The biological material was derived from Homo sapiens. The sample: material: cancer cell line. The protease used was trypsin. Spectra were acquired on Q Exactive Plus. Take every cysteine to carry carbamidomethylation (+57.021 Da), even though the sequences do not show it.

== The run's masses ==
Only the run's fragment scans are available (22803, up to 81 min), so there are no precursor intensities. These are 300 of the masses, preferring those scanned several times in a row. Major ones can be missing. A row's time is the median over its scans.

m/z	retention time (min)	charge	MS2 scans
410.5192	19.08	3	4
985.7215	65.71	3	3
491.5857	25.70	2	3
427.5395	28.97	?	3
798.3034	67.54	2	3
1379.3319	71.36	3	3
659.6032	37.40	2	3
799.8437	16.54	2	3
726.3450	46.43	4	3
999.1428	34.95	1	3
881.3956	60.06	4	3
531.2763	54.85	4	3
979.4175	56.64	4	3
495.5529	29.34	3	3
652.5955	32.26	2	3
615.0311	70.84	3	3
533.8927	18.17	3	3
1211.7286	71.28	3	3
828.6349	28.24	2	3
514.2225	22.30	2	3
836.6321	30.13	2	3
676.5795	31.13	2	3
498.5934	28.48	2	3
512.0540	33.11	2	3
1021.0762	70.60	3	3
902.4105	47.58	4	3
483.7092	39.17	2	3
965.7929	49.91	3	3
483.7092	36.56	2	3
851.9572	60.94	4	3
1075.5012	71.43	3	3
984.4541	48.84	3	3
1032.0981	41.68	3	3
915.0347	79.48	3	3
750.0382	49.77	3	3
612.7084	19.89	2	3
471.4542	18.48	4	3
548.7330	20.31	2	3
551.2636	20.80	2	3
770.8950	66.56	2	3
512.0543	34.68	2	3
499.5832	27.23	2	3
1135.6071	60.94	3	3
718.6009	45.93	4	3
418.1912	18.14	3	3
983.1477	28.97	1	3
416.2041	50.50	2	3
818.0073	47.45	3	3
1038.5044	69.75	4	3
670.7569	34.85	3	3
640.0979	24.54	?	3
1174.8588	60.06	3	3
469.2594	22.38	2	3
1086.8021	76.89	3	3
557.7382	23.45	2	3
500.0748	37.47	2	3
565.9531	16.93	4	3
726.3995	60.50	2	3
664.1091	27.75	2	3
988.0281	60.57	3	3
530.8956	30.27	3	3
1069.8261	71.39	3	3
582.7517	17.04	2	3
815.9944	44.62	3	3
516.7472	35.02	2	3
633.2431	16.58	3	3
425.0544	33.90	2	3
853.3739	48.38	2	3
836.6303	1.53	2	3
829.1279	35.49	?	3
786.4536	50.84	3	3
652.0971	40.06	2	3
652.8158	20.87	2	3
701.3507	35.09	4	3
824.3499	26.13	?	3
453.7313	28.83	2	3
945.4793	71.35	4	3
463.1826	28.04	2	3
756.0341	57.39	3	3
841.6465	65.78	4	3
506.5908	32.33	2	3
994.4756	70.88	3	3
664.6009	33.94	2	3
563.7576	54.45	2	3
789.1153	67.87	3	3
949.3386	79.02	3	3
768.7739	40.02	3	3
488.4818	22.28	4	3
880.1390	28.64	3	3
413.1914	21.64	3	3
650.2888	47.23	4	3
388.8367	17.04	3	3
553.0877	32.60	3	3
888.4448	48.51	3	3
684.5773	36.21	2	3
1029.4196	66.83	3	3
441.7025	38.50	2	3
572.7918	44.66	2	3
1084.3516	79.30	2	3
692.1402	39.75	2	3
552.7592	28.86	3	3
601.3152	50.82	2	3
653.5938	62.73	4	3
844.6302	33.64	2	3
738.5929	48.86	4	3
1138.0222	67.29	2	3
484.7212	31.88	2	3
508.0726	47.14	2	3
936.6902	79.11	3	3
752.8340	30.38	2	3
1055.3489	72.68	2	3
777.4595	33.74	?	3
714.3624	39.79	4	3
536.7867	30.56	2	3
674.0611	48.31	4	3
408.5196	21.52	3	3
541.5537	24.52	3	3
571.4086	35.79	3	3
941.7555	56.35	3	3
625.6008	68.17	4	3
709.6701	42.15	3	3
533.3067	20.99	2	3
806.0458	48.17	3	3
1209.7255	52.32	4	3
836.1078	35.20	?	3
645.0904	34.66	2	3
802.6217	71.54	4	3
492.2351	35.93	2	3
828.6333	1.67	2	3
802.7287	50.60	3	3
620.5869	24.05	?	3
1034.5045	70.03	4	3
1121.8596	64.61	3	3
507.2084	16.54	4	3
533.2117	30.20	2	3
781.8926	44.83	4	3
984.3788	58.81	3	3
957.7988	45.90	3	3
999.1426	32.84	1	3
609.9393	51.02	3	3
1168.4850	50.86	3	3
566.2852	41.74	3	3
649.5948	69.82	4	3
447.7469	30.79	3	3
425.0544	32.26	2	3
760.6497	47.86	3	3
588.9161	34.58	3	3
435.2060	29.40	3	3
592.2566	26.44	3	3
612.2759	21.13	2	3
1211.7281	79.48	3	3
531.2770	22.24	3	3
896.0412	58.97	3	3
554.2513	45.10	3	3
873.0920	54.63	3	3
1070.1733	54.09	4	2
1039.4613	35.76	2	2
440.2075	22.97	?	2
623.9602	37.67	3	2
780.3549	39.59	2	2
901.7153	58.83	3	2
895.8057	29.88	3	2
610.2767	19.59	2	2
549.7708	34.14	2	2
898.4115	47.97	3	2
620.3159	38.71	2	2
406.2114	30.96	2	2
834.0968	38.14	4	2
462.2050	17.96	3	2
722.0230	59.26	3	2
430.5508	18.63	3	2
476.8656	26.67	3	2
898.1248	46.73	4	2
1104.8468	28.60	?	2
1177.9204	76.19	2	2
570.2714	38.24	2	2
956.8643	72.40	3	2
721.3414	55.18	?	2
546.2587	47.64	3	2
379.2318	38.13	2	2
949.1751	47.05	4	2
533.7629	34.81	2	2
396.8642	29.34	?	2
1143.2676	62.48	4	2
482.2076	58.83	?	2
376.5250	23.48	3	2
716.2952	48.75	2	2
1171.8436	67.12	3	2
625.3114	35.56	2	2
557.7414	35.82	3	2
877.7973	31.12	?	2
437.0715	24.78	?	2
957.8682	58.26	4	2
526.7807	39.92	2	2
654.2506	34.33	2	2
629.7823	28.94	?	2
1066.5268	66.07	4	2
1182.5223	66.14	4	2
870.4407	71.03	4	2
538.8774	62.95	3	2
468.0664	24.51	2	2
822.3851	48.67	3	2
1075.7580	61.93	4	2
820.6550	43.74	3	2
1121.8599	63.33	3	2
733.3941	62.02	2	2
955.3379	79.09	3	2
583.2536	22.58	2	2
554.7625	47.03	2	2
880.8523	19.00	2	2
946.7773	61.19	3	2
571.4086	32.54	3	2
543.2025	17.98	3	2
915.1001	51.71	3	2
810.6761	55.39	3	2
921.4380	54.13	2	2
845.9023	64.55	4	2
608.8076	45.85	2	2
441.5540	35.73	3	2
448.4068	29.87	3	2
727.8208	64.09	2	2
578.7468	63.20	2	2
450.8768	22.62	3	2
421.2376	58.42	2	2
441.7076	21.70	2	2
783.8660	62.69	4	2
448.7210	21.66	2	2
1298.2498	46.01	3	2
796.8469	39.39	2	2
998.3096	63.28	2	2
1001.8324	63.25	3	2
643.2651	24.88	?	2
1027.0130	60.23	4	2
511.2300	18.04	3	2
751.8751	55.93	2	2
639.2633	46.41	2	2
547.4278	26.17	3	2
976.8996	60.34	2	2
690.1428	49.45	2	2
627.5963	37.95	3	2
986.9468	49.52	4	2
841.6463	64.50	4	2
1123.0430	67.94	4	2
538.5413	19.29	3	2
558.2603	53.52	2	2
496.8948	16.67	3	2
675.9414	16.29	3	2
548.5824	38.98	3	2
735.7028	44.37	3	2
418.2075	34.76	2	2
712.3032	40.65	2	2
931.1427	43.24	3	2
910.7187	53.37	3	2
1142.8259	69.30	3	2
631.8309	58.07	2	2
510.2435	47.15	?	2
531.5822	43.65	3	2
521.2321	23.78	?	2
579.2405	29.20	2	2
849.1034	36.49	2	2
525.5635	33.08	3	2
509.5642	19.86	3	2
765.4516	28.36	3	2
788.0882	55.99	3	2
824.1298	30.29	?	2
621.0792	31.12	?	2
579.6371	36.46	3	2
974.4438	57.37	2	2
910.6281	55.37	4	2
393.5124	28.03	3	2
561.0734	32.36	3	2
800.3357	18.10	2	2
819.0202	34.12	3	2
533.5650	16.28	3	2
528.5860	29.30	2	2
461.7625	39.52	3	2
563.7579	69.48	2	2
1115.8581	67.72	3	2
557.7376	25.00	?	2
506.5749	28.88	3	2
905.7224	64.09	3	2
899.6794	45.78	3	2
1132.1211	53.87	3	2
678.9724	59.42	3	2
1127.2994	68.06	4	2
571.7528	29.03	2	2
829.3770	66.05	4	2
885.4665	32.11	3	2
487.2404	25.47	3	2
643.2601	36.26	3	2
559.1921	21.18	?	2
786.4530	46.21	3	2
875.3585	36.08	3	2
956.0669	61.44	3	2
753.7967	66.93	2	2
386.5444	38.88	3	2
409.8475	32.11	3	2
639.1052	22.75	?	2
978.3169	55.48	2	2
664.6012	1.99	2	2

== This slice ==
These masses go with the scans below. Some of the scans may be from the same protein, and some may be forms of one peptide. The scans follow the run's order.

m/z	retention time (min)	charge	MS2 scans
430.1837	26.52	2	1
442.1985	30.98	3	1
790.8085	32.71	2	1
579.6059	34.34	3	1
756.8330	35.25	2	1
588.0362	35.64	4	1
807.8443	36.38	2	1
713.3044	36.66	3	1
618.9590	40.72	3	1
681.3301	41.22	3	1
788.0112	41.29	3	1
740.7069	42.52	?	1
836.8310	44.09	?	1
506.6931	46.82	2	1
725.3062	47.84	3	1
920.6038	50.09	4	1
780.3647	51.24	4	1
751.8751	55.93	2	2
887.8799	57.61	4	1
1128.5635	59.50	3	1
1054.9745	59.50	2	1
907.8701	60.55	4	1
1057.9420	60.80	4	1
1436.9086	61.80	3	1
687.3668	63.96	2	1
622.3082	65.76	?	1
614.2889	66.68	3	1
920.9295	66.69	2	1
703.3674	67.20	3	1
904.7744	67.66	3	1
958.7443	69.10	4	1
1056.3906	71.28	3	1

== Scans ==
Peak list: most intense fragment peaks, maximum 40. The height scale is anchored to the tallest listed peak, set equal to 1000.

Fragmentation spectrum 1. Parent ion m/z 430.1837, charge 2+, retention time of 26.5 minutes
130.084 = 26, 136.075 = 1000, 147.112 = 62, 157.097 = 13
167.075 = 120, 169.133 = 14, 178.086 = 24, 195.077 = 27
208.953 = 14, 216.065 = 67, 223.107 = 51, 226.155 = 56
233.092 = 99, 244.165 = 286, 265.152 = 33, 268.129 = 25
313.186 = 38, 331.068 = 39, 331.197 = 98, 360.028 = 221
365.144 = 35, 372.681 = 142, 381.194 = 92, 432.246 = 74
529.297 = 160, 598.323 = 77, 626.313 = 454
Peaks accounted for: 147.11: y1, 244.17: y2, 331.20: y3, 432.25: y4, 529.30: y5, 265.15: y5 2+, 331.07: b2, 130.08: y1-NH3, 226.16: y2-H2O, 313.19: y3-H2O, 598.32: y6-H3PO4, 233.09: b2-H3PO4, 381.19: parent-H3PO4 2+, 136.08: immonium Y
Peptide: YS[Phospho]PTSPK
How sure: secure
Alternative assignments: none
From: DNA-directed RNA polymerase II subunit RPB1 (POLR2A, P24928)

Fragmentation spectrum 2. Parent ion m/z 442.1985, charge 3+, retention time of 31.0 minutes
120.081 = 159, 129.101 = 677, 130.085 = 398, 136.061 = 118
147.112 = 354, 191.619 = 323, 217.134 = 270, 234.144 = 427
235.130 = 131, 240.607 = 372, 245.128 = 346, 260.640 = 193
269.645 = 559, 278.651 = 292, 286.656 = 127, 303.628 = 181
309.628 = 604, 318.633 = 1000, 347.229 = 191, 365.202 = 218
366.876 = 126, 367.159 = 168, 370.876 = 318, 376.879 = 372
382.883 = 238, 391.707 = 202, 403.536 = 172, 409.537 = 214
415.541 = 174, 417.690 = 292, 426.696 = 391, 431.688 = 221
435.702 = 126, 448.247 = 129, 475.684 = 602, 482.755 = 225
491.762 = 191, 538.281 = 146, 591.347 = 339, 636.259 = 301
Peaks accounted for: 147.11: y1, 234.14: y2, 347.23: y3, 591.35: y5, 240.61: b3 2+, 129.10: y1-H2O, 130.09: y1-NH3, 191.62: b3-H3PO4 2+, 636.26: b5-H3PO4, 318.63: b5-H3PO4 2+, 367.16: b6-H3PO4 2+, 409.54: parent-H3PO4 3+, 120.08: immonium F
Peptide: RRS[Phospho]SS[Phospho]PFLSK
How sure: favoured
Alternative assignments: RRSS[Phospho]S[Phospho]PFLSK, outside chance; RRS[Phospho]S[Phospho]SPFLSK, outside chance
The fragments leave the site open.
From: Cyclin-dependent kinase 12 (CDK12, Q9NYV4)

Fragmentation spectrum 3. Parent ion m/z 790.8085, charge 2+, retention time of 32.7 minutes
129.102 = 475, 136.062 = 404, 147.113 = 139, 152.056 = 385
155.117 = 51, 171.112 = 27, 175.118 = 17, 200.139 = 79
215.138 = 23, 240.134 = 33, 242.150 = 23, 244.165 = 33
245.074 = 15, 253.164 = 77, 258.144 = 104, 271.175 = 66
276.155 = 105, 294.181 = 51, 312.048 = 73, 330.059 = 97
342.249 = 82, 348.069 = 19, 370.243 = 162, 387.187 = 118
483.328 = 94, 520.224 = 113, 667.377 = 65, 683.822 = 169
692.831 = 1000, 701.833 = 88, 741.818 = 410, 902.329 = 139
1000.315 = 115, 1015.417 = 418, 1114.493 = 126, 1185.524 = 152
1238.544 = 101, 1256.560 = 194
Peaks accounted for: 147.11: y1, 276.16: y2, 520.22: y4, 200.14: b2, 271.18: b3, 370.24: b4, 483.33: b5, 129.10: y1-H2O, 258.14: y2-H2O, 387.19: y3-H2O, 1000.32: y8-H3PO4, 253.16: b3-H2O, 667.38: b7-H3PO4, 342.25: a4, 741.82: parent-H3PO4 2+, 242.15: int. AAV
Peptide: KAAVLS[Phospho]DS[Phospho]EDEEK
How sure: secure
Alternative assignments: none
From: Protein IWS1 homolog (IWS1, Q96ST2)

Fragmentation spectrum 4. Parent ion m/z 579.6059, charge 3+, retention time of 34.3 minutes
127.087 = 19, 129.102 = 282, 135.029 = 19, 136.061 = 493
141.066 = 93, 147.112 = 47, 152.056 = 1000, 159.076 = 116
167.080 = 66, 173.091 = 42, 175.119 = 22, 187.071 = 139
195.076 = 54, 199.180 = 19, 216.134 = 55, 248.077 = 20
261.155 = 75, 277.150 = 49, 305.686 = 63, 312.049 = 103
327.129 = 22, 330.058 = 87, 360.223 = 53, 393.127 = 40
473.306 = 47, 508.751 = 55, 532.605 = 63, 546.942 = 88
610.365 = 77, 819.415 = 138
Peaks accounted for: 147.11: y1, 261.16: y2, 360.22: y3, 473.31: y4, 610.37: y5, 305.69: y5 2+, 187.07: b2, 129.10: y1-H2O, 327.13: b4-H3PO4, 159.08: a2, 546.94: parent-H3PO4 3+
Peptide: GEAS[Phospho]KSQEMVHLVNK
How sure: favoured
Alternative assignments: GEASKS[Phospho]QEMVHLVNK, outside chance
The fragments leave the site open.
From: CD44 antigen (CD44, P16070)

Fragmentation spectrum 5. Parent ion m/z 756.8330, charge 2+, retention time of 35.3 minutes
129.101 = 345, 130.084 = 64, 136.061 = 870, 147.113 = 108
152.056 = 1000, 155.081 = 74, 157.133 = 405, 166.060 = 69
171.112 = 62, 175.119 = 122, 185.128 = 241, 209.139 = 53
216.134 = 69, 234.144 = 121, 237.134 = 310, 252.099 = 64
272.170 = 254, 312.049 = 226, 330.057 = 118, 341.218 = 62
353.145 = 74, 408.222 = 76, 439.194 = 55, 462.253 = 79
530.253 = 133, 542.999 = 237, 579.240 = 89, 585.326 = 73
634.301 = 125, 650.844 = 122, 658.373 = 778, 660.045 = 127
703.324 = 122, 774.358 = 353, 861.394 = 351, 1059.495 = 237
Peaks accounted for: 147.11: y1, 234.14: y2, 462.25: y4, 634.30: y6, 579.24: y11 2+, 185.13: b2, 129.10: y1-H2O, 216.13: y2-H2O, 703.32: y7-H3PO4, 774.36: y8-H3PO4, 861.39: y9-H3PO4, 1059.50: y11-H3PO4, 530.25: y11-H3PO4 2+, 157.13: a2
Peptide: AINGPTSAS[Phospho]GDDISK
How sure: secure
Alternative assignments: none
From: RNA-binding protein FXR1 (FXR1, P51114)

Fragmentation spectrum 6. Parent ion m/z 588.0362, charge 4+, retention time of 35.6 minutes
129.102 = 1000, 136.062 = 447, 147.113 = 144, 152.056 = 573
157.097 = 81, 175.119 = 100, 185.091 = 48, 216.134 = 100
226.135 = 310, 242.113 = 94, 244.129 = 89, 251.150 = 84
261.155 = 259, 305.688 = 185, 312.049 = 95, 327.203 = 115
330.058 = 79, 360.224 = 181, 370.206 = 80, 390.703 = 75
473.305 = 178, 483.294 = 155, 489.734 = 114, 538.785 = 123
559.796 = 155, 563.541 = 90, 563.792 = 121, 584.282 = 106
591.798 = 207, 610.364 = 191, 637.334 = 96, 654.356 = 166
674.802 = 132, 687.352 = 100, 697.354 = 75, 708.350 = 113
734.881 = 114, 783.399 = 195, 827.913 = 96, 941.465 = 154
Peaks accounted for: 147.11: y1, 261.16: y2, 360.22: y3, 473.31: y4, 610.36: y5, 305.69: y5 2+, 157.10: b3 2+, 370.21: b4, 483.29: b5, 654.36: b7, 783.40: b8, 941.47: b10, 129.10: y1-H2O, 244.13: y2-NH3, 591.80: y10-H3PO4 2+, 734.88: y13-H3PO4 2+, 827.91: y15-H3PO4 2+, 637.33: b7-NH3, 563.54: parent-H3PO4 4+, 242.11: int. PSG, 327.20: int. LVN, 563.79: parent-H3PO4 4+ 13C
Peptide: KPSGLNGEASKS[Phospho]QEM[Oxidation]VHLVNK
How sure: probable
Alternative assignments: none
From: CD44 antigen (CD44, P16070)

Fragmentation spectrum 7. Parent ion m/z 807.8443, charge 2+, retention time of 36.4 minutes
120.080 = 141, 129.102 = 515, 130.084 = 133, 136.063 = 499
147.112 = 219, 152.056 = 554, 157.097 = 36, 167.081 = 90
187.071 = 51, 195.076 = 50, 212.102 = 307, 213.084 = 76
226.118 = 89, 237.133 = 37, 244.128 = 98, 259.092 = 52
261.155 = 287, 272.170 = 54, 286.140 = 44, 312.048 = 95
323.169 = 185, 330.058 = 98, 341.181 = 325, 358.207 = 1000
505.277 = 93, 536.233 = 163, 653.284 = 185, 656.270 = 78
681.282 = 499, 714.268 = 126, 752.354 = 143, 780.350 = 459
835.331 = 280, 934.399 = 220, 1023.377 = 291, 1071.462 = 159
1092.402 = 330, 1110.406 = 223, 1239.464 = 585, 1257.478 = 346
Peaks accounted for: 147.11: y1, 261.16: y2, 358.21: y3, 505.28: y4, 835.33: y6, 934.40: y7, 1071.46: y8, 536.23: y8 2+, 157.10: b2, 286.14: b3, 681.28: b6, 780.35: b7, 1023.38: b8, 1110.41: b9, 1257.48: b10, 130.08: y1-NH3, 244.13: y2-NH3, 341.18: y3-NH3, 656.27: y10-H2O 2+, 1092.40: b9-H2O, 1239.46: b10-H2O, 129.10: a2, 653.28: a6, 752.35: a7, 187.07: int. GE, 212.10: int. PN, 237.13: int. HV, 259.09: int. EE, 120.08: immonium F
Peptide: VGEEEHVY[Phospho]SFPNK
How sure: secure
Alternative assignments: none
From: Paxillin (PXN, P49023)

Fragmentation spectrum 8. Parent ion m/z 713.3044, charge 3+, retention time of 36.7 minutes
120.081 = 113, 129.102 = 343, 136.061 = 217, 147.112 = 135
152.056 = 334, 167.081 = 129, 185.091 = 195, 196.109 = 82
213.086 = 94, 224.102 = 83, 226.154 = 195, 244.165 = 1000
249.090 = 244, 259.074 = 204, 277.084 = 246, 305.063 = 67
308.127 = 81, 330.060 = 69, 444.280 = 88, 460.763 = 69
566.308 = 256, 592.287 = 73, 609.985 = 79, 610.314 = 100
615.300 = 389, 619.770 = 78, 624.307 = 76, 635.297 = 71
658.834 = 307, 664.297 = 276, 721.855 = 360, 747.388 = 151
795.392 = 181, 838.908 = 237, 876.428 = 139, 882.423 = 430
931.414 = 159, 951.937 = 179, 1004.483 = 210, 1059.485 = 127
Peaks accounted for: 147.11: y1, 244.17: y2, 444.28: y4, 747.39: y7, 876.43: y8, 1004.48: y9, 610.31: y11 2+, 658.83: y12 2+, 931.41: y17 2+, 277.08: b2, 129.10: y1-H2O, 226.15: y2-H2O, 721.86: y14-H3PO4 2+, 795.39: y15-H3PO4 2+, 838.91: y16-H3PO4 2+, 882.42: y17-H3PO4 2+, 213.09: b2-CH4SO, 259.07: b2-H2O, 249.09: a2, 167.08: int. PS-H2O, 185.09: int. PS, 120.08: immonium F
Peptide: M[Oxidation]ESSFGS[Phospho]PSKQESSESLPK
How sure: secure
Alternative assignments: none
From: Activating transcription factor 7-interacting protein 1 (ATF7IP, Q6VMQ6)

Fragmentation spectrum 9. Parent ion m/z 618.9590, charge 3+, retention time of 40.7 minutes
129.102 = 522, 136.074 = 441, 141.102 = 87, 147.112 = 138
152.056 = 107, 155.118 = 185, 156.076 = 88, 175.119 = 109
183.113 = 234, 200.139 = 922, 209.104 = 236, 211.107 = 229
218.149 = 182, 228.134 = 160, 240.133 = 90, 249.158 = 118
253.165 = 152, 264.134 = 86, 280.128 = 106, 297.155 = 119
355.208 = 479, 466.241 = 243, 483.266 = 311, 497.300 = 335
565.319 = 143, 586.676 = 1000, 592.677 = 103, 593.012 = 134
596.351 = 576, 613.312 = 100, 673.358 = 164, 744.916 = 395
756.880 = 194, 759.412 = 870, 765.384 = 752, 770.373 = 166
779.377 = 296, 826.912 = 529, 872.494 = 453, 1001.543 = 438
Peaks accounted for: 147.11: y1, 218.15: y2, 355.21: y3, 483.27: y4, 596.35: y5, 759.41: y6, 872.49: y7, 1001.54: y8, 565.32: y9 2+, 673.36: y11 2+, 228.13: b2, 129.10: y1-H2O, 466.24: y4-NH3, 765.38: y13-H3PO4 2+, 211.11: b2-NH3, 297.16: b3-H3PO4, 770.37: b13-H3PO4 2+, 200.14: a2, 209.10: int. HA, 136.07: immonium Y
Peptide: NLS[Phospho]DSEKELYIQHAK
How sure: secure
Alternative assignments: none
From: Transcription factor A, mitochondrial (TFAM, Q00059)

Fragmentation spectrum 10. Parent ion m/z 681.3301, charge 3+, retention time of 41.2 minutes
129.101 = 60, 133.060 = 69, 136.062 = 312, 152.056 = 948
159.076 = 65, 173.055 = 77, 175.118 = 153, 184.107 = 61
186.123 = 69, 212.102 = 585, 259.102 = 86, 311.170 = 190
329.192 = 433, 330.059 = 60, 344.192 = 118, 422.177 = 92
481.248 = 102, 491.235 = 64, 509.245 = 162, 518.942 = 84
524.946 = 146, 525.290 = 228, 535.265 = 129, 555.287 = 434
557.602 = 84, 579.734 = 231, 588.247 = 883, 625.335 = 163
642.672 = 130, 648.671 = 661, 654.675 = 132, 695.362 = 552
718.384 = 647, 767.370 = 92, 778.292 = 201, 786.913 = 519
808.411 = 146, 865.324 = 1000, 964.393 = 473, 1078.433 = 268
Peaks accounted for: 175.12: y1, 329.19: y3, 555.29: y5, 767.37: y14 2+, 259.10: b4, 509.25: b6, 525.29: y10-H3PO4 2+, 625.34: y12-H3PO4 2+, 718.38: y14-H3PO4 2+, 786.91: y15-H3PO4 2+, 491.24: b6-H2O, 695.36: b15-H3PO4 2+, 808.41: b17-H3PO4 2+, 481.25: a6, 648.67: parent-H3PO4 3+
Peptide: SGGGLHSVAEGVRLS[Phospho]PEPGR
How sure: probable
Alternative assignments: none
From: Box C/D snoRNA protein 1 (ZNHIT6, Q9NWK9)

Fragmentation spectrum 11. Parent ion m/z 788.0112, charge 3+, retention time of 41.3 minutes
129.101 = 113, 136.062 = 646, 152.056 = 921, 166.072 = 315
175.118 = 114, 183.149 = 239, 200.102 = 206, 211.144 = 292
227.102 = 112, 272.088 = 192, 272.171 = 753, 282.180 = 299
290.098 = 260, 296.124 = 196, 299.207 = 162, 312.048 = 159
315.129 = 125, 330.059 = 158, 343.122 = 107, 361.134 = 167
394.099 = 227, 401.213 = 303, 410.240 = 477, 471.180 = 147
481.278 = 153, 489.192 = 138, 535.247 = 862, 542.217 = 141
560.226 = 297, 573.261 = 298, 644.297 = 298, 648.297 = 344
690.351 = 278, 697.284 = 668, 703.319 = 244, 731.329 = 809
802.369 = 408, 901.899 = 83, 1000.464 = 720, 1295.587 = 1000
Peaks accounted for: 175.12: y1, 272.17: y2, 401.21: y3, 573.26: y5, 644.30: y6, 731.33: y7, 802.37: y8, 1000.46: y10, 697.28: y13 2+, 901.90: y17 2+, 290.10: b3, 361.13: b4, 489.19: b5, 560.23: b6, 535.25: y11-H3PO4 2+, 1295.59: y13-H3PO4, 648.30: y13-H3PO4 2+, 272.09: b3-H2O, 343.12: b4-H2O, 471.18: b5-H2O, 542.22: b6-H2O, 183.15: int. PL-CO, 200.10: int. AQ, 211.14: int. PL, 227.10: int. PE, 282.18: int. APL, 315.13: int. DAQ, 394.10: int. PES[Phospho], 410.24: int. QAPL
Peptide: SSDAQAPLAQPES[Phospho]PTASAGDEPR
How sure: secure
Alternative assignments: none
From: OTU domain-containing protein 7B (OTUD7B, Q6GQQ9)

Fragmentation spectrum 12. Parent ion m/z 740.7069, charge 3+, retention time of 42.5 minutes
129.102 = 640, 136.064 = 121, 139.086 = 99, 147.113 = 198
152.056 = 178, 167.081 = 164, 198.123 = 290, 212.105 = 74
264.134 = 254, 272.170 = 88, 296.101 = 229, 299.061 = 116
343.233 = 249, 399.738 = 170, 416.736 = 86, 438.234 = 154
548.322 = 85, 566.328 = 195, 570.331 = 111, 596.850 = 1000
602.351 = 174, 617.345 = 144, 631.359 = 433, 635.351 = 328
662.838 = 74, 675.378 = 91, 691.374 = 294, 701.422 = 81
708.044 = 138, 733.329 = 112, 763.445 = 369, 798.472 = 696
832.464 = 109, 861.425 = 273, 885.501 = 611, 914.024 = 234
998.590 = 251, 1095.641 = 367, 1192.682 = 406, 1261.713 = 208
Peaks accounted for: 147.11: y1, 343.23: y3, 602.35: y6, 701.42: y7, 798.47: y8, 399.74: y8 2+, 885.50: y9, 998.59: y10, 1095.64: y11, 548.32: y11 2+, 1192.68: y12, 596.85: y12 2+, 296.10: b2, 733.33: b7, 861.43: b8, 129.10: y1-H2O, 1261.71: y13-H3PO4, 631.36: y13-H3PO4 2+, 914.02: y19-H3PO4 2+, 198.12: b2-H3PO4, 635.35: b7-H3PO4, 763.45: b8-H3PO4, 662.84: b13-H3PO4 2+, 708.04: parent-H3PO4 3+, 438.23: int. PSGPV, 566.33: int. PSGPVK
Peptide: KS[Phospho]PSGPVKS[Phospho]PPLSPVGTTPVK
How sure: secure
Alternative assignments: none
From: Ashwin (C2orf49, Q9BVC5)

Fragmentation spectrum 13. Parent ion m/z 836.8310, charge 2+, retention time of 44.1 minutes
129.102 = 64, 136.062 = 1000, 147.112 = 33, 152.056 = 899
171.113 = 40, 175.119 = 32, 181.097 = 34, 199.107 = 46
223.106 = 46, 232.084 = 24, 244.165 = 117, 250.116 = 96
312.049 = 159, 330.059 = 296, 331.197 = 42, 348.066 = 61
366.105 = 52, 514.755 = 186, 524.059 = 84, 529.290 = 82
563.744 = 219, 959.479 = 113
Relative to scan 1, this peptide measures about 813.29 Da heavier. Shared peaks include scan 1's y1, y2, y3 and y5.
Peaks accounted for: 147.11: y1, 244.17: y2, 331.20: y3, 529.29: y5, 129.10: y1-H2O, 959.48: y9-H3PO4, 563.74: y10-H3PO4 2+, 223.11: a2
Peptide: YSPTS[Phospho]PTYS[Phospho]PTSPK
How sure: favoured
Alternative assignments: YS[Phospho]PTSPTYS[Phospho]PTSPK, outside chance; YSPTS[Phospho]PT[Phospho]YSPTSPK, outside chance
The fragments leave the site open.
From: DNA-directed RNA polymerase II subunit RPB1 (POLR2A, P24928), if the peptide is right

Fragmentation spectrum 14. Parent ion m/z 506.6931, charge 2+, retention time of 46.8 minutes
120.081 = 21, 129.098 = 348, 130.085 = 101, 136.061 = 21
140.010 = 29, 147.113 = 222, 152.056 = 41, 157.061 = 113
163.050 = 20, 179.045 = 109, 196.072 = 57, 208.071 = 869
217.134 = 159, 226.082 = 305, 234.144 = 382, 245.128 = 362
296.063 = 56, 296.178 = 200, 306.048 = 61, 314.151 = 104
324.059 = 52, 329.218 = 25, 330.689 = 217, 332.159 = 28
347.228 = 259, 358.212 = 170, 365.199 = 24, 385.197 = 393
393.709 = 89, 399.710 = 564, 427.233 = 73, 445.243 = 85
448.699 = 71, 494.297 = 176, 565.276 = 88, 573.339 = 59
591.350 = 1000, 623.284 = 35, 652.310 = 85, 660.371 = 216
Peaks accounted for: 147.11: y1, 234.14: y2, 347.23: y3, 494.30: y4, 591.35: y5, 296.18: y5 2+, 130.09: y1-NH3, 329.22: y3-H2O, 573.34: y5-H2O, 660.37: y6-H3PO4, 330.69: y6-H3PO4 2+, 157.06: b2-H3PO4, 324.06: b3-H3PO4, 217.13: int. PF-CO, 245.13: int. PF, 358.21: int. PFL, 445.24: int. PFLS, 120.08: immonium F
Peptide: SS[Phospho]S[Phospho]PFLSK
How sure: uncertain
Alternative assignments: S[Phospho]SS[Phospho]PFLSK, uncertain
The fragments leave the site open.
From: Cyclin-dependent kinase 12 (CDK12, Q9NYV4)

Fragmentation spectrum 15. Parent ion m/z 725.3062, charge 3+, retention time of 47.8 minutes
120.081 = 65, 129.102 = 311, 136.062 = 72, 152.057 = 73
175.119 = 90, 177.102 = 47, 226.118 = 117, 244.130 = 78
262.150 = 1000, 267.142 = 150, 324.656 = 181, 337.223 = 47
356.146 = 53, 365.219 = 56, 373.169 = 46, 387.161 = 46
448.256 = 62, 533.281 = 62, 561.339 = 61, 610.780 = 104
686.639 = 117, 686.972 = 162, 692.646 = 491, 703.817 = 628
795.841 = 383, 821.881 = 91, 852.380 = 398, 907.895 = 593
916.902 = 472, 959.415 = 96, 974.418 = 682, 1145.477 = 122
Peaks accounted for: 175.12: y1, 262.15: y2, 533.28: y4, 267.14: y4 2+, 324.66: y5 2+, 610.78: y11 2+, 703.82: y12 2+, 244.13: b2, 373.17: b3, 795.84: y14-H3PO4 2+, 852.38: y15-H3PO4 2+, 916.90: y16-H3PO4 2+, 974.42: y17-H3PO4 2+, 226.12: b2-H2O, 356.15: b3-NH3, 907.90: b16-H3PO4 2+, 692.65: parent-H3PO4 3+, 387.16: int. DDR
Peptide: KDELS[Phospho]DWSLAGEDDRDSR
How sure: secure
Alternative assignments: none
From: RNA-binding protein FXR1 (FXR1, P51114)

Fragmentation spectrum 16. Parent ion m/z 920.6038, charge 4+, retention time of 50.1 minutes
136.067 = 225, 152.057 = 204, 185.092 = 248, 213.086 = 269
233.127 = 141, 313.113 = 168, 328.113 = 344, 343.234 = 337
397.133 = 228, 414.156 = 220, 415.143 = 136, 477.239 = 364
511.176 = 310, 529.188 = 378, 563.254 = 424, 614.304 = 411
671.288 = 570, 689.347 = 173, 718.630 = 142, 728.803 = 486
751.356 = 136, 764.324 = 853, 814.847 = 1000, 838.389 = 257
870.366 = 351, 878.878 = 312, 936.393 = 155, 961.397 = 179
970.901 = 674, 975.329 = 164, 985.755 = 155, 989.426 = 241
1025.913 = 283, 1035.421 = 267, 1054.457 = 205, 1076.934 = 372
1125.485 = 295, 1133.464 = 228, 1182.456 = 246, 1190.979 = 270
Peaks accounted for: 477.24: y4, 614.30: y5, 751.36: y6, 838.39: y7, 1054.46: y9, 1125.49: y10, 563.25: y10 2+, 671.29: y12 2+, 728.80: y13 2+, 764.32: y14 2+, 814.85: y15 2+, 878.88: y16 2+, 936.39: y17 2+, 213.09: b2, 328.11: b3, 415.14: b4, 529.19: b5, 1182.46: b10, 870.37: y16-NH3 2+, 970.90: y18-H3PO4 2+, 1035.42: y19-H3PO4 2+, 397.13: b4-H2O, 511.18: b5-H2O, 185.09: a2
Peptide: DPDSNPYS[Phospho]LLDNTES[Phospho]DQTADTDASESHHSTNR
How sure: uncertain
Alternative assignments: DPDSNPY[Phospho]SLLDNTES[Phospho]DQTADTDASESHHSTNR, outside chance; DPDSNPYSLLDNT[Phospho]ES[Phospho]DQTADTDASESHHSTNR, outside chance
The fragments leave the site open.
From: RNA-binding protein FXR1 (FXR1, P51114)

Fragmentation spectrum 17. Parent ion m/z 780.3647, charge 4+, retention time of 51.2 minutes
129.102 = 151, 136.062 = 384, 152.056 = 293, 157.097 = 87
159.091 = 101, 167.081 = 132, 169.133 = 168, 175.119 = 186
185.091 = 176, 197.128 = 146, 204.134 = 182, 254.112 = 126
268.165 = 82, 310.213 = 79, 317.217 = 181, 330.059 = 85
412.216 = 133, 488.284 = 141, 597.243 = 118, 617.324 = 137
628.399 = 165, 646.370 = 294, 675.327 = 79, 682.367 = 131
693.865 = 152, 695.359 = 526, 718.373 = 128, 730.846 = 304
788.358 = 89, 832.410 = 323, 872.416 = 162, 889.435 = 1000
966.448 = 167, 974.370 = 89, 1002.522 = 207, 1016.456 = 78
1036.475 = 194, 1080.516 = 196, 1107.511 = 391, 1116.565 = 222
Peaks accounted for: 175.12: y1, 488.28: y4, 617.32: y5, 718.37: y6, 832.41: y7, 889.44: y8, 1002.52: y9, 1116.57: y10, 872.42: y8-NH3, 185.09: b3-NH3 2+, 412.22: int. PSLN
Peptide: QEKPSS[Phospho]PSPMPSSTPSPSLNLGNTEEAIR
How sure: outside chance
Alternative assignments: QEKPSSPS[Phospho]PMPSSTPSPSLNLGNTEEAIR, outside chance; QEKPSSPSPMPSSTPS[Phospho]PSLNLGNTEEAIR, outside chance; QEKPSSPSPMPSST[Phospho]PSPSLNLGNTEEAIR, outside chance
The fragments leave the site open.
From: Caveolae-associated protein 2 (CAVIN2, O95810), if the peptide is right

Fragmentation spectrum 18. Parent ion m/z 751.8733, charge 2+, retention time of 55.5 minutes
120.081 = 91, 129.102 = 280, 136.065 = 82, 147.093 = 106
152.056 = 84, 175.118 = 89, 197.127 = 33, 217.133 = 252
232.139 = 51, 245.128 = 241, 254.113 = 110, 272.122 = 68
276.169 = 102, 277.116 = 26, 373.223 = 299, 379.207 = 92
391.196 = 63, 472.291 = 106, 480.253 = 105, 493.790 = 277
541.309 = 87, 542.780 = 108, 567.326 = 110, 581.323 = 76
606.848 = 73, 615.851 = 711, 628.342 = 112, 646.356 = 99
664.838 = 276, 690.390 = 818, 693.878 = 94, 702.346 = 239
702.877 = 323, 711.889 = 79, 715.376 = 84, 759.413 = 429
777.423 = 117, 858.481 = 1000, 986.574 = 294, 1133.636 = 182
Peaks accounted for: 175.12: y1, 232.14: y2, 379.21: y3, 480.25: y4, 690.39: y6, 542.78: y9 2+, 664.84: y11 2+, 272.12: b3, 646.36: b6, 759.41: y7-H3PO4, 858.48: y8-H3PO4, 986.57: y9-H3PO4, 493.79: y9-H3PO4 2+, 1133.64: y10-H3PO4, 567.33: y10-H3PO4 2+, 615.85: y11-H3PO4 2+, 254.11: b3-H2O, 628.34: b6-H2O, 715.38: b7-H3PO4, 702.88: parent-H3PO4 2+, 217.13: int. PF-CO, 245.13: int. PF, 276.17: int. FK, 373.22: int. PFK, 472.29: int. PFKV, 120.08: immonium F
Peptide: SSPFKVS[Phospho]PLTFGR
How sure: secure
Alternative assignments: none
From: Caveolae-associated protein 2 (CAVIN2, O95810)

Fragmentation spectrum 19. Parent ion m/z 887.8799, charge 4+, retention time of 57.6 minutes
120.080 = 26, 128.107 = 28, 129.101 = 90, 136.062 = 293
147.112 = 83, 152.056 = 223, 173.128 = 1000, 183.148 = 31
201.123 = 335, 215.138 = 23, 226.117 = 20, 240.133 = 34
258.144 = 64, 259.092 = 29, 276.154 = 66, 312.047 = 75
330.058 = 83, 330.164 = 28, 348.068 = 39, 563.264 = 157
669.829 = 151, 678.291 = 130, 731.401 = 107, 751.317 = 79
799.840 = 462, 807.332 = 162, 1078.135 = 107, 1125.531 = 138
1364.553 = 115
Peaks accounted for: 147.11: y1, 276.15: y2, 563.26: y5, 678.29: y6, 807.33: y7, 1364.55: y12, 751.32: y13 2+, 799.84: y14 2+, 201.12: b2, 330.16: b3, 1125.53: b10, 129.10: y1-H2O, 258.14: y2-H2O, 173.13: a2, 215.14: int. TL, 259.09: int. EE
Peptide: SLEETLHTVDLSS[Phospho]DDDLPHDEEALEDSAEEK
How sure: uncertain
Alternative assignments: SLEETLHTVDLS[Phospho]SDDDLPHDEEALEDSAEEK, uncertain
The fragments leave the site open.
From: Caveolae-associated protein 2 (CAVIN2, O95810)

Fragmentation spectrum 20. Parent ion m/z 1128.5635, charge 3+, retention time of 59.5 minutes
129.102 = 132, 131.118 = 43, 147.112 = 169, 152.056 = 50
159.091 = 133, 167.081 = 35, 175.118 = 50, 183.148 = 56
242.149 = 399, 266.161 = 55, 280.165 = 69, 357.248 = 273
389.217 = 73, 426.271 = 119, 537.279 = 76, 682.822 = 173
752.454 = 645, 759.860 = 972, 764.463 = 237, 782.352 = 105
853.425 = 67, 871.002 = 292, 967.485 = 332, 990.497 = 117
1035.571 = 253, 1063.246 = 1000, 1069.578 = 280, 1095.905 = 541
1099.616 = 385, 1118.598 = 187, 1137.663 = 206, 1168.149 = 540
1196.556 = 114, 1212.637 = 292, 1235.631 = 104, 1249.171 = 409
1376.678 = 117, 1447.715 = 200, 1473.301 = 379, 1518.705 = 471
Peaks accounted for: 147.11: y1, 357.25: y3, 1235.63: y10, 242.15: b2, 389.22: b3, 990.50: b8, 1118.60: b9, 1376.68: b11, 1447.72: b12, 129.10: y1-H2O, 426.27: y4-H3PO4, 764.46: y7-H3PO4, 1137.66: y10-H3PO4, 752.45: y13-H3PO4 2+, 1212.64: b21-H3PO4 2+, 1095.91: parent-H3PO4 3+
Peptide: IQFTSLYHKEEAPAS[Phospho]PLRPLYPQIS[Phospho]PLK
How sure: probable
Alternative assignments: none
From: Forkhead box protein K1 (FOXK1, P85037)

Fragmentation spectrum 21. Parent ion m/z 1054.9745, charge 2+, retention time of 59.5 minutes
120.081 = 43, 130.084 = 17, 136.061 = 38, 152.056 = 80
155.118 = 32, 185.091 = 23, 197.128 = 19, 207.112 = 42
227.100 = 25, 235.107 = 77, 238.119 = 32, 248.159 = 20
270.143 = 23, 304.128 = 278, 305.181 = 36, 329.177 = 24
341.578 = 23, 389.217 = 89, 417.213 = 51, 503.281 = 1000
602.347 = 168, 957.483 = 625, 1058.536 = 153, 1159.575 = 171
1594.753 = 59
Peaks accounted for: 248.16: y2, 305.18: y3, 503.28: y5, 602.35: y6, 957.48: y9, 1058.54: y10, 1159.58: y11, 1594.75: y15, 235.11: b2, 130.08: y1-NH3, 304.13: b3-H3PO4, 417.21: b4-H3PO4, 207.11: a2, 197.13: int. VP, 227.10: int. PE, 120.08: immonium F
Peptide: SFS[Phospho]LSSNFTTPEEVPTGTK
How sure: probable
Alternative assignments: none
From: Zinc finger protein with KRAB and SCAN domains 1 (ZKSCAN1, P17029)

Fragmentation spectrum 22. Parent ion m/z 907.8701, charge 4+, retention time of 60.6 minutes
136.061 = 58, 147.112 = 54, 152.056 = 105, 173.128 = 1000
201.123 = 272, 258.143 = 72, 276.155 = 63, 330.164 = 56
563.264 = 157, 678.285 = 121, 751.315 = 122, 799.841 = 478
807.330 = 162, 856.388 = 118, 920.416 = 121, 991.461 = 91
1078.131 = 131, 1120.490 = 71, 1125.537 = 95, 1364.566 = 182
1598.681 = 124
Peaks accounted for: 147.11: y1, 276.16: y2, 563.26: y5, 678.29: y6, 807.33: y7, 920.42: y8, 991.46: y9, 1120.49: y10, 1364.57: y12, 751.32: y13 2+, 1598.68: y14, 799.84: y14 2+, 856.39: y15 2+, 201.12: b2, 330.16: b3, 1125.54: b10, 258.14: y2-H2O, 173.13: a2
Peptide: SLEETLHTVDLS[Phospho]S[Phospho]DDDLPHDEEALEDSAEEK
How sure: favoured
Alternative assignments: none
From: Caveolae-associated protein 2 (CAVIN2, O95810), if the peptide is right

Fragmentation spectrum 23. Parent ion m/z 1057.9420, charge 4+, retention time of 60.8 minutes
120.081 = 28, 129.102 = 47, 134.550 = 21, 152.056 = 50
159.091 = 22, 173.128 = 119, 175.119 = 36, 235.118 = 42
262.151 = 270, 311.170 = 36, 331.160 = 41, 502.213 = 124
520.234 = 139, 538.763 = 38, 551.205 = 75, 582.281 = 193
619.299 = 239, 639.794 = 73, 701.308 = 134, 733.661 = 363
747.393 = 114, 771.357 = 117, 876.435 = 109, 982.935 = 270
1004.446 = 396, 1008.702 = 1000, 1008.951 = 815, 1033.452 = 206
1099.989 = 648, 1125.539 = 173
Peaks accounted for: 175.12: y1, 262.15: y2, 520.23: y4, 619.30: y5, 747.39: y6, 876.44: y7, 538.76: y9 2+, 582.28: y10 2+, 639.79: y11 2+, 982.94: y17 2+, 701.31: y18 3+, 1099.99: y19 2+, 733.66: y19 3+, 771.36: y20 3+, 1125.54: b10, 173.13: a2, 1033.45: parent-H3PO4 4+, 235.12: int. PH
Peptide: SLEETLHTVDLS[Phospho]S[Phospho]DDDLPHDEEALEDSAEEKVEESR
How sure: favoured
Alternative assignments: none
From: Caveolae-associated protein 2 (CAVIN2, O95810), if the peptide is right

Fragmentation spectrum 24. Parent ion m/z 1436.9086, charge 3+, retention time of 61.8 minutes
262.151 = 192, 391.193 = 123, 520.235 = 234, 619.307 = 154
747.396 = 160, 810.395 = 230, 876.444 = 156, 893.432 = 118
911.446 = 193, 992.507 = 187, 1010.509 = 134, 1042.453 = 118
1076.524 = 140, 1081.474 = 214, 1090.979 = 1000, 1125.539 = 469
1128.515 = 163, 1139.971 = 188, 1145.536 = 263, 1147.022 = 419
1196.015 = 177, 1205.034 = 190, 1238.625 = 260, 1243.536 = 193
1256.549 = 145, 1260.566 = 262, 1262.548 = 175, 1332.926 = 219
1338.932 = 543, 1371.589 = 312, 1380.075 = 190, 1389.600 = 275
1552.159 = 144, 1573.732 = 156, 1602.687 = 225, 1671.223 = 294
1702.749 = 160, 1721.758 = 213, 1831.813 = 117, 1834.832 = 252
Peaks accounted for: 262.15: y2, 391.19: y3, 520.24: y4, 619.31: y5, 747.40: y6, 876.44: y7, 1076.52: y9, 1243.54: y10, 1139.97: y19 2+, 810.40: b7, 911.45: b8, 1010.51: b9, 1125.54: b10, 1238.63: b11, 1145.54: y10-H3PO4, 1260.57: y11-H3PO4, 1389.60: y12-H3PO4, 1573.73: y14-H3PO4, 1831.81: y16-H3PO4, 1042.45: y18-H3PO4 2+, 1090.98: y19-H3PO4 2+, 1205.03: y21-H3PO4 2+, 1262.55: y22-H3PO4 2+, 893.43: b8-H2O, 992.51: b9-H2O
Peptide: SLEETLHTVDLS[Phospho]S[Phospho]DDDLPHDEEALEDS[Phospho]AEEKVEESR
How sure: probable
Alternative assignments: none
From: Caveolae-associated protein 2 (CAVIN2, O95810)

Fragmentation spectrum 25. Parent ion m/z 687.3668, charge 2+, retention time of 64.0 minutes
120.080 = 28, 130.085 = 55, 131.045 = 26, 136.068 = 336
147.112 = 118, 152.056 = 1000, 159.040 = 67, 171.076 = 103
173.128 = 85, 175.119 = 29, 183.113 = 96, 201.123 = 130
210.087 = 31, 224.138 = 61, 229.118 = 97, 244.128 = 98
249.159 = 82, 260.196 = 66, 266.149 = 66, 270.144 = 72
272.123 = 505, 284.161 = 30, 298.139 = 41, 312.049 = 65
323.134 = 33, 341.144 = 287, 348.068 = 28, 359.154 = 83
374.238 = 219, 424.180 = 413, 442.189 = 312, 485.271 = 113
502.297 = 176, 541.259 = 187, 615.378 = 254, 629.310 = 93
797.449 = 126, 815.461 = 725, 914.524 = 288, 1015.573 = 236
Peaks accounted for: 147.11: y1, 260.20: y2, 374.24: y3, 502.30: y4, 615.38: y5, 815.46: y7, 914.52: y8, 1015.57: y9, 159.04: b1, 272.12: b2, 359.15: b3, 130.09: y1-NH3, 485.27: y4-NH3, 797.45: y7-H2O, 341.14: b3-H2O, 442.19: b4-H2O, 541.26: b5-H2O, 131.05: a1, 244.13: a2, 173.13: int. LS-CO, 183.11: int. LS-H2O, 201.12: int. LS, 229.12: int. VE
Peptide: [Carbamyl]-DLSTVEALQNLK
How sure: probable
Alternative assignments: none
From: Acidic leucine-rich nuclear phosphoprotein 32 family member E (ANP32E, Q9BTT0)

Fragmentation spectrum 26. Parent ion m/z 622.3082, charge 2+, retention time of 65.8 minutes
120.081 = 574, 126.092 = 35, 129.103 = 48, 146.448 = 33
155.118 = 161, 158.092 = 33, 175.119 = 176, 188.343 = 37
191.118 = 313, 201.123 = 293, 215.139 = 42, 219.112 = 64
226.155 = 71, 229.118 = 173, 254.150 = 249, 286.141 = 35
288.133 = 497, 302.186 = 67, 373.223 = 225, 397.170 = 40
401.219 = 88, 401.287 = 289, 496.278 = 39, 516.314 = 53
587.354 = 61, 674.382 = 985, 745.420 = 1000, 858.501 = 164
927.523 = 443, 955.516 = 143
Peaks accounted for: 175.12: y1, 401.29: y3, 516.31: y4, 587.35: y5, 674.38: y6, 745.42: y7, 858.50: y8, 219.11: b2, 158.09: y1-NH3, 927.52: y9-H3PO4, 288.13: b3-H3PO4, 401.22: b4-H3PO4, 191.12: a2, 201.12: int. DL-CO, 229.12: int. DL, 120.08: immonium F
Peptide: AFS[Phospho]LASADLLR
How sure: secure
Alternative assignments: none
From: Protein Daple (CCDC88C, Q9P219)

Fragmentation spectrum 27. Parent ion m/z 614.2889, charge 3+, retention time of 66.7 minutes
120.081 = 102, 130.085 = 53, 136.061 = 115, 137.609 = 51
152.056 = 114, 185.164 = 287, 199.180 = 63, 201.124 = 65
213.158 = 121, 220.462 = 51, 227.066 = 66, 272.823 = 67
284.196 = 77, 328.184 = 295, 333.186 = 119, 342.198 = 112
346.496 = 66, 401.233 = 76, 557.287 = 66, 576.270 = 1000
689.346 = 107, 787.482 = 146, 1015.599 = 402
Peaks accounted for: 333.19: y3, 576.27: y6, 689.35: y7, 284.20: b3, 199.18: a2
Peptide: LLGMGLS[Phospho]EAEAIGADSAR
How sure: uncertain
Alternative assignments: none
From: PIH1 domain-containing protein 1 (PIH1D1, Q9NWS0), if the peptide is right

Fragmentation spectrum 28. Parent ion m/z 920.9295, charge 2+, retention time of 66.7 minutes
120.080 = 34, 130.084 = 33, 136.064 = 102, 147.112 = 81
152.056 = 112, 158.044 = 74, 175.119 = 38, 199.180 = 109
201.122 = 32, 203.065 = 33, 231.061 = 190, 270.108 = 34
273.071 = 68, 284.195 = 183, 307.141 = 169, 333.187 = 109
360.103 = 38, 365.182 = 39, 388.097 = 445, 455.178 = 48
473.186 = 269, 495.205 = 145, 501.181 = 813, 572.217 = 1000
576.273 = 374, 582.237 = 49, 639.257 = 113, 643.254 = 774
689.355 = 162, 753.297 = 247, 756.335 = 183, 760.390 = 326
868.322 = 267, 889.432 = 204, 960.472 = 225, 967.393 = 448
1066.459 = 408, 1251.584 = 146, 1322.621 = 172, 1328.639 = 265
Peaks accounted for: 175.12: y1, 333.19: y3, 576.27: y6, 689.36: y7, 760.39: y8, 889.43: y9, 960.47: y10, 284.20: b3, 1328.64: y14-H3PO4, 199.18: a2
Peptide: LLGMGLS[Phospho]EAEAIGADSAR
How sure: secure
Alternative assignments: none
From: PIH1 domain-containing protein 1 (PIH1D1, Q9NWS0)

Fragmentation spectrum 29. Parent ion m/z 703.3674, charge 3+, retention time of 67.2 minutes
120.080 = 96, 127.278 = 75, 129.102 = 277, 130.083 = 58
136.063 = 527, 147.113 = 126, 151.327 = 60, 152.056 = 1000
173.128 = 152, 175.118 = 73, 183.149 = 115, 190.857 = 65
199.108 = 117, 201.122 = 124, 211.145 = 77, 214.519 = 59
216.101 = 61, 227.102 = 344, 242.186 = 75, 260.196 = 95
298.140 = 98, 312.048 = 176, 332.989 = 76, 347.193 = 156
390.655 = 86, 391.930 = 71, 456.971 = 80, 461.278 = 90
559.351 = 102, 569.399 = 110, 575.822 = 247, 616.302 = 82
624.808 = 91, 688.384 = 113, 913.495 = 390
Peaks accounted for: 147.11: y1, 347.19: y3, 559.35: y5, 688.38: y6, 242.19: b2, 913.50: b8, 129.10: y1-H2O
Peptide: KLELSDNIIS[Phospho]GGLEVLAEK
How sure: probable
Alternative assignments: none
From: Acidic leucine-rich nuclear phosphoprotein 32 family member E (ANP32E, Q9BTT0)

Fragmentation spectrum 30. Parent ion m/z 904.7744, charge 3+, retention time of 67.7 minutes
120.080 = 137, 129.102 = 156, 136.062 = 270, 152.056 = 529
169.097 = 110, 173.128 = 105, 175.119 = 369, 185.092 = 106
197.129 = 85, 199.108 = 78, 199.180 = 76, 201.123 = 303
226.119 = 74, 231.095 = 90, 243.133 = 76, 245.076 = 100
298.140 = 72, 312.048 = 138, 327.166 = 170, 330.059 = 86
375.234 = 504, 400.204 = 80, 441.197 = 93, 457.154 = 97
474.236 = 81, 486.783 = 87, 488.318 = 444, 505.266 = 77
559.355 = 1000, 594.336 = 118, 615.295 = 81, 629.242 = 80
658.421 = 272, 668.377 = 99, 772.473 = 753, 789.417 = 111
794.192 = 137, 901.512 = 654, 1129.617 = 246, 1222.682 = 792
Peaks accounted for: 175.12: y1, 375.23: y3, 488.32: y4, 559.36: y5, 658.42: y6, 772.47: y7, 901.51: y8, 1129.62: y10, 201.12: b2, 173.13: a2, 197.13: int. PV, 231.10: int. TE, 243.13: int. LE, 245.08: int. ED, 441.20: int. PVED, 120.08: immonium F
Peptide: ISS[Phospho]FRPVEDITEEDLENVAITVR
How sure: favoured
Alternative assignments: ISSFRPVEDIT[Phospho]EEDLENVAITVR, outside chance
The fragments leave the site open.
From: Cell division cycle-associated 7-like protein (CDCA7L, Q96GN5)

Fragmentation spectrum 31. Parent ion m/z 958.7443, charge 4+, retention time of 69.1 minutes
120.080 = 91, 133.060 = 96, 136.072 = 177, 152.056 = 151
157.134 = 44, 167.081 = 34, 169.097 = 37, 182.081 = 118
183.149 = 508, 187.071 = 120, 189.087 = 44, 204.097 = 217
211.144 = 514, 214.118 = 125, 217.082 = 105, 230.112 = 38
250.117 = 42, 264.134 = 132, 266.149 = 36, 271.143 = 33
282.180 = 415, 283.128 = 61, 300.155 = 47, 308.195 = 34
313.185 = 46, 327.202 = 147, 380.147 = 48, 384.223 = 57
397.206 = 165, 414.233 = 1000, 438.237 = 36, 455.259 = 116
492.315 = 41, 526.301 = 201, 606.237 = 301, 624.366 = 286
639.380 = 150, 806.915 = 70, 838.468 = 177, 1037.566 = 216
Peaks accounted for: 133.06: y1, 204.10: y2, 414.23: y4, 624.37: y6, 214.12: b3, 327.20: b4, 455.26: b5, 526.30: b6, 639.38: b7, 838.47: b9, 1037.57: b11, 187.07: y2-NH3, 300.16: y3-NH3, 397.21: y4-NH3, 438.24: b5-NH3, 169.10: int. AP, 183.15: int. PL-CO, 211.14: int. PL, 282.18: int. PLA, 308.20: int. PPL, 313.19: int. ALQ, 384.22: int. AALQ, 492.32: int. PLPLA
Peptide: AAALQALQAQAPTS[Phospho]PPPPPPPLKAEQEEEGLPLPLAN
How sure: favoured
Alternative assignments: AAALQALQAQAPT[Phospho]SPPPPPPPLKAEQEEEGLPLPLAN, outside chance
The fragments leave the site open.
From: Zinc finger protein 579 (ZNF579, Q8NAF0)

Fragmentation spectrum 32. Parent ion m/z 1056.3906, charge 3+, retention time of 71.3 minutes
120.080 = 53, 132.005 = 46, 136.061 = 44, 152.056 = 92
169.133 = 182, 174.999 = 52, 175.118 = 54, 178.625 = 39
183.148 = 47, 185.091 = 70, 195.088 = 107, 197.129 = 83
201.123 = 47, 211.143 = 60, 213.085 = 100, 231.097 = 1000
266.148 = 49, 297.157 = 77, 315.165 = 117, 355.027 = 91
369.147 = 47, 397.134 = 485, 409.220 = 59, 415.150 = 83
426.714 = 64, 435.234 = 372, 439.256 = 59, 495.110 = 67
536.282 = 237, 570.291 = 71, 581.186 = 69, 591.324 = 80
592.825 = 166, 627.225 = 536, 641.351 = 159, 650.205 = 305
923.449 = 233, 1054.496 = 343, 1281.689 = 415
Peaks accounted for: 231.10: y2, 195.09: b2, 409.22: b4, 426.71: b8 2+, 923.45: b9, 1054.50: b10, 213.09: y2-H2O, 415.15: y4-H3PO4, 495.11: y4-H2O, 627.23: y6-H3PO4, 591.32: b6-H2O, 201.12: int. SL
Peptide: GHLTSLQDAMCETMEQQLS[Phospho]SDPDS[Phospho]DPD
How sure: uncertain
Alternative assignments: GHLTSLQDAMCETMEQQLSS[Phospho]DPDS[Phospho]DPD, outside chance; GHLTSLQDAMCET[Phospho]MEQQLSSDPDS[Phospho]DPD, outside chance
The fragments leave the site open.
From: Chaperone Ric-8A (RIC8A, Q9NPQ8)

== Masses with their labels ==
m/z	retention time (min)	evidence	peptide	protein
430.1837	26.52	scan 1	YS[Phospho]PTSPK	POLR2A
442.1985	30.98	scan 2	RRS[Phospho]SS[Phospho]PFLSK (site uncertain)	CDK12
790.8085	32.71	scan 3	KAAVLS[Phospho]DS[Phospho]EDEEK	IWS1
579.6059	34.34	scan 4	GEAS[Phospho]KSQEMVHLVNK (site uncertain)	CD44
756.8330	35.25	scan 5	AINGPTSAS[Phospho]GDDISK	FXR1
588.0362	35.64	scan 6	KPSGLNGEASKS[Phospho]QEM[Oxidation]VHLVNK	CD44
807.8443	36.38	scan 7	VGEEEHVY[Phospho]SFPNK	PXN
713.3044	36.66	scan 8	M[Oxidation]ESSFGS[Phospho]PSKQESSESLPK	ATF7IP
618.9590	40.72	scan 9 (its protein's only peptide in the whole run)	NLS[Phospho]DSEKELYIQHAK	TFAM (rests on one peptide)
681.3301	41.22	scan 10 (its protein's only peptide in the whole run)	SGGGLHSVAEGVRLS[Phospho]PEPGR	ZNHIT6 (rests on one peptide)
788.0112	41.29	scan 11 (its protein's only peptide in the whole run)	SSDAQAPLAQPES[Phospho]PTASAGDEPR	OTUD7B (rests on one peptide)
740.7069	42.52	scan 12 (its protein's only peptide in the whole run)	KS[Phospho]PSGPVKS[Phospho]PPLSPVGTTPVK	C2orf49 (rests on one peptide)
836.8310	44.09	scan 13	YSPTS[Phospho]PTYS[Phospho]PTSPK (uncertain)	POLR2A, if the peptide is right
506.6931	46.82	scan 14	SS[Phospho]S[Phospho]PFLSK (site uncertain)	CDK12
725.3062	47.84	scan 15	KDELS[Phospho]DWSLAGEDDRDSR	FXR1
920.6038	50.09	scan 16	DPDSNPYS[Phospho]LLDNTES[Phospho]DQTADTDASESHHSTNR (site uncertain)	FXR1
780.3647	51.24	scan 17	QEKPSS[Phospho]PSPMPSSTPSPSLNLGNTEEAIR (only a guess)	CAVIN2, if the peptide is right
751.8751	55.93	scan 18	SSPFKVS[Phospho]PLTFGR	CAVIN2
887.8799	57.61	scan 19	SLEETLHTVDLSS[Phospho]DDDLPHDEEALEDSAEEK (site uncertain)	CAVIN2
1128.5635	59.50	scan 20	IQFTSLYHKEEAPAS[Phospho]PLRPLYPQIS[Phospho]PLK	FOXK1
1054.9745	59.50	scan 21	SFS[Phospho]LSSNFTTPEEVPTGTK	ZKSCAN1
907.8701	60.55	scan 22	SLEETLHTVDLS[Phospho]S[Phospho]DDDLPHDEEALEDSAEEK (uncertain)	CAVIN2, if the peptide is right
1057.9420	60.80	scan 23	SLEETLHTVDLS[Phospho]S[Phospho]DDDLPHDEEALEDSAEEKVEESR (uncertain)	CAVIN2, if the peptide is right
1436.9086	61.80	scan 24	SLEETLHTVDLS[Phospho]S[Phospho]DDDLPHDEEALEDS[Phospho]AEEKVEESR	CAVIN2
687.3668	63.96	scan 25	[Carbamyl]-DLSTVEALQNLK	ANP32E
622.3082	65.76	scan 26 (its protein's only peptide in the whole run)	AFS[Phospho]LASADLLR	CCDC88C (rests on one peptide)
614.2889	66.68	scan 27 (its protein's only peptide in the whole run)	LLGMGLS[Phospho]EAEAIGADSAR (uncertain)	PIH1D1, if the peptide is right (rests on one peptide)
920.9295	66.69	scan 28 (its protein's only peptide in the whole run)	LLGMGLS[Phospho]EAEAIGADSAR	PIH1D1 (rests on one peptide)
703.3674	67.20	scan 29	KLELSDNIIS[Phospho]GGLEVLAEK	ANP32E
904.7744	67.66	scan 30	ISS[Phospho]FRPVEDITEEDLENVAITVR (site uncertain)	CDCA7L
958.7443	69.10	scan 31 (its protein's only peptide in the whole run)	AAALQALQAQAPTS[Phospho]PPPPPPPLKAEQEEEGLPLPLAN (site uncertain)	ZNF579 (rests on one peptide)
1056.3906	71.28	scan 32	GHLTSLQDAMCETMEQQLS[Phospho]SDPDS[Phospho]DPD (site uncertain)	RIC8A

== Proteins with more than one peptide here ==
- Scans 2 and 14: 2 peptides of Cyclin-dependent kinase 12 (CDK12, Q9NYV4). These scans cover residues 330-339 of its 1490 residues.
- Scans 4 and 6: 2 peptides of CD44 antigen (CD44, P16070). These scans cover residues 695-715 of its 742 residues.
- Scans 5, 15 and 16: 3 peptides of RNA-binding protein FXR1 (FXR1, P51114). These scans cover residues 416-433, 471-502 and 579-593 of its 621 residues.
- Scans 18, 19 and 24: 3 peptides of Caveolae-associated protein 2 (CAVIN2, O95810). These scans cover residues 192-227 and 287-299 of its 425 residues. Scans 17, 22 and 23 may belong here too.
- Scans 25 and 29: 2 peptides of Acidic leucine-rich nuclear phosphoprotein 32 family member E (ANP32E, Q9BTT0). These scans cover residues 68-86 and 102-113 of its 268 residues.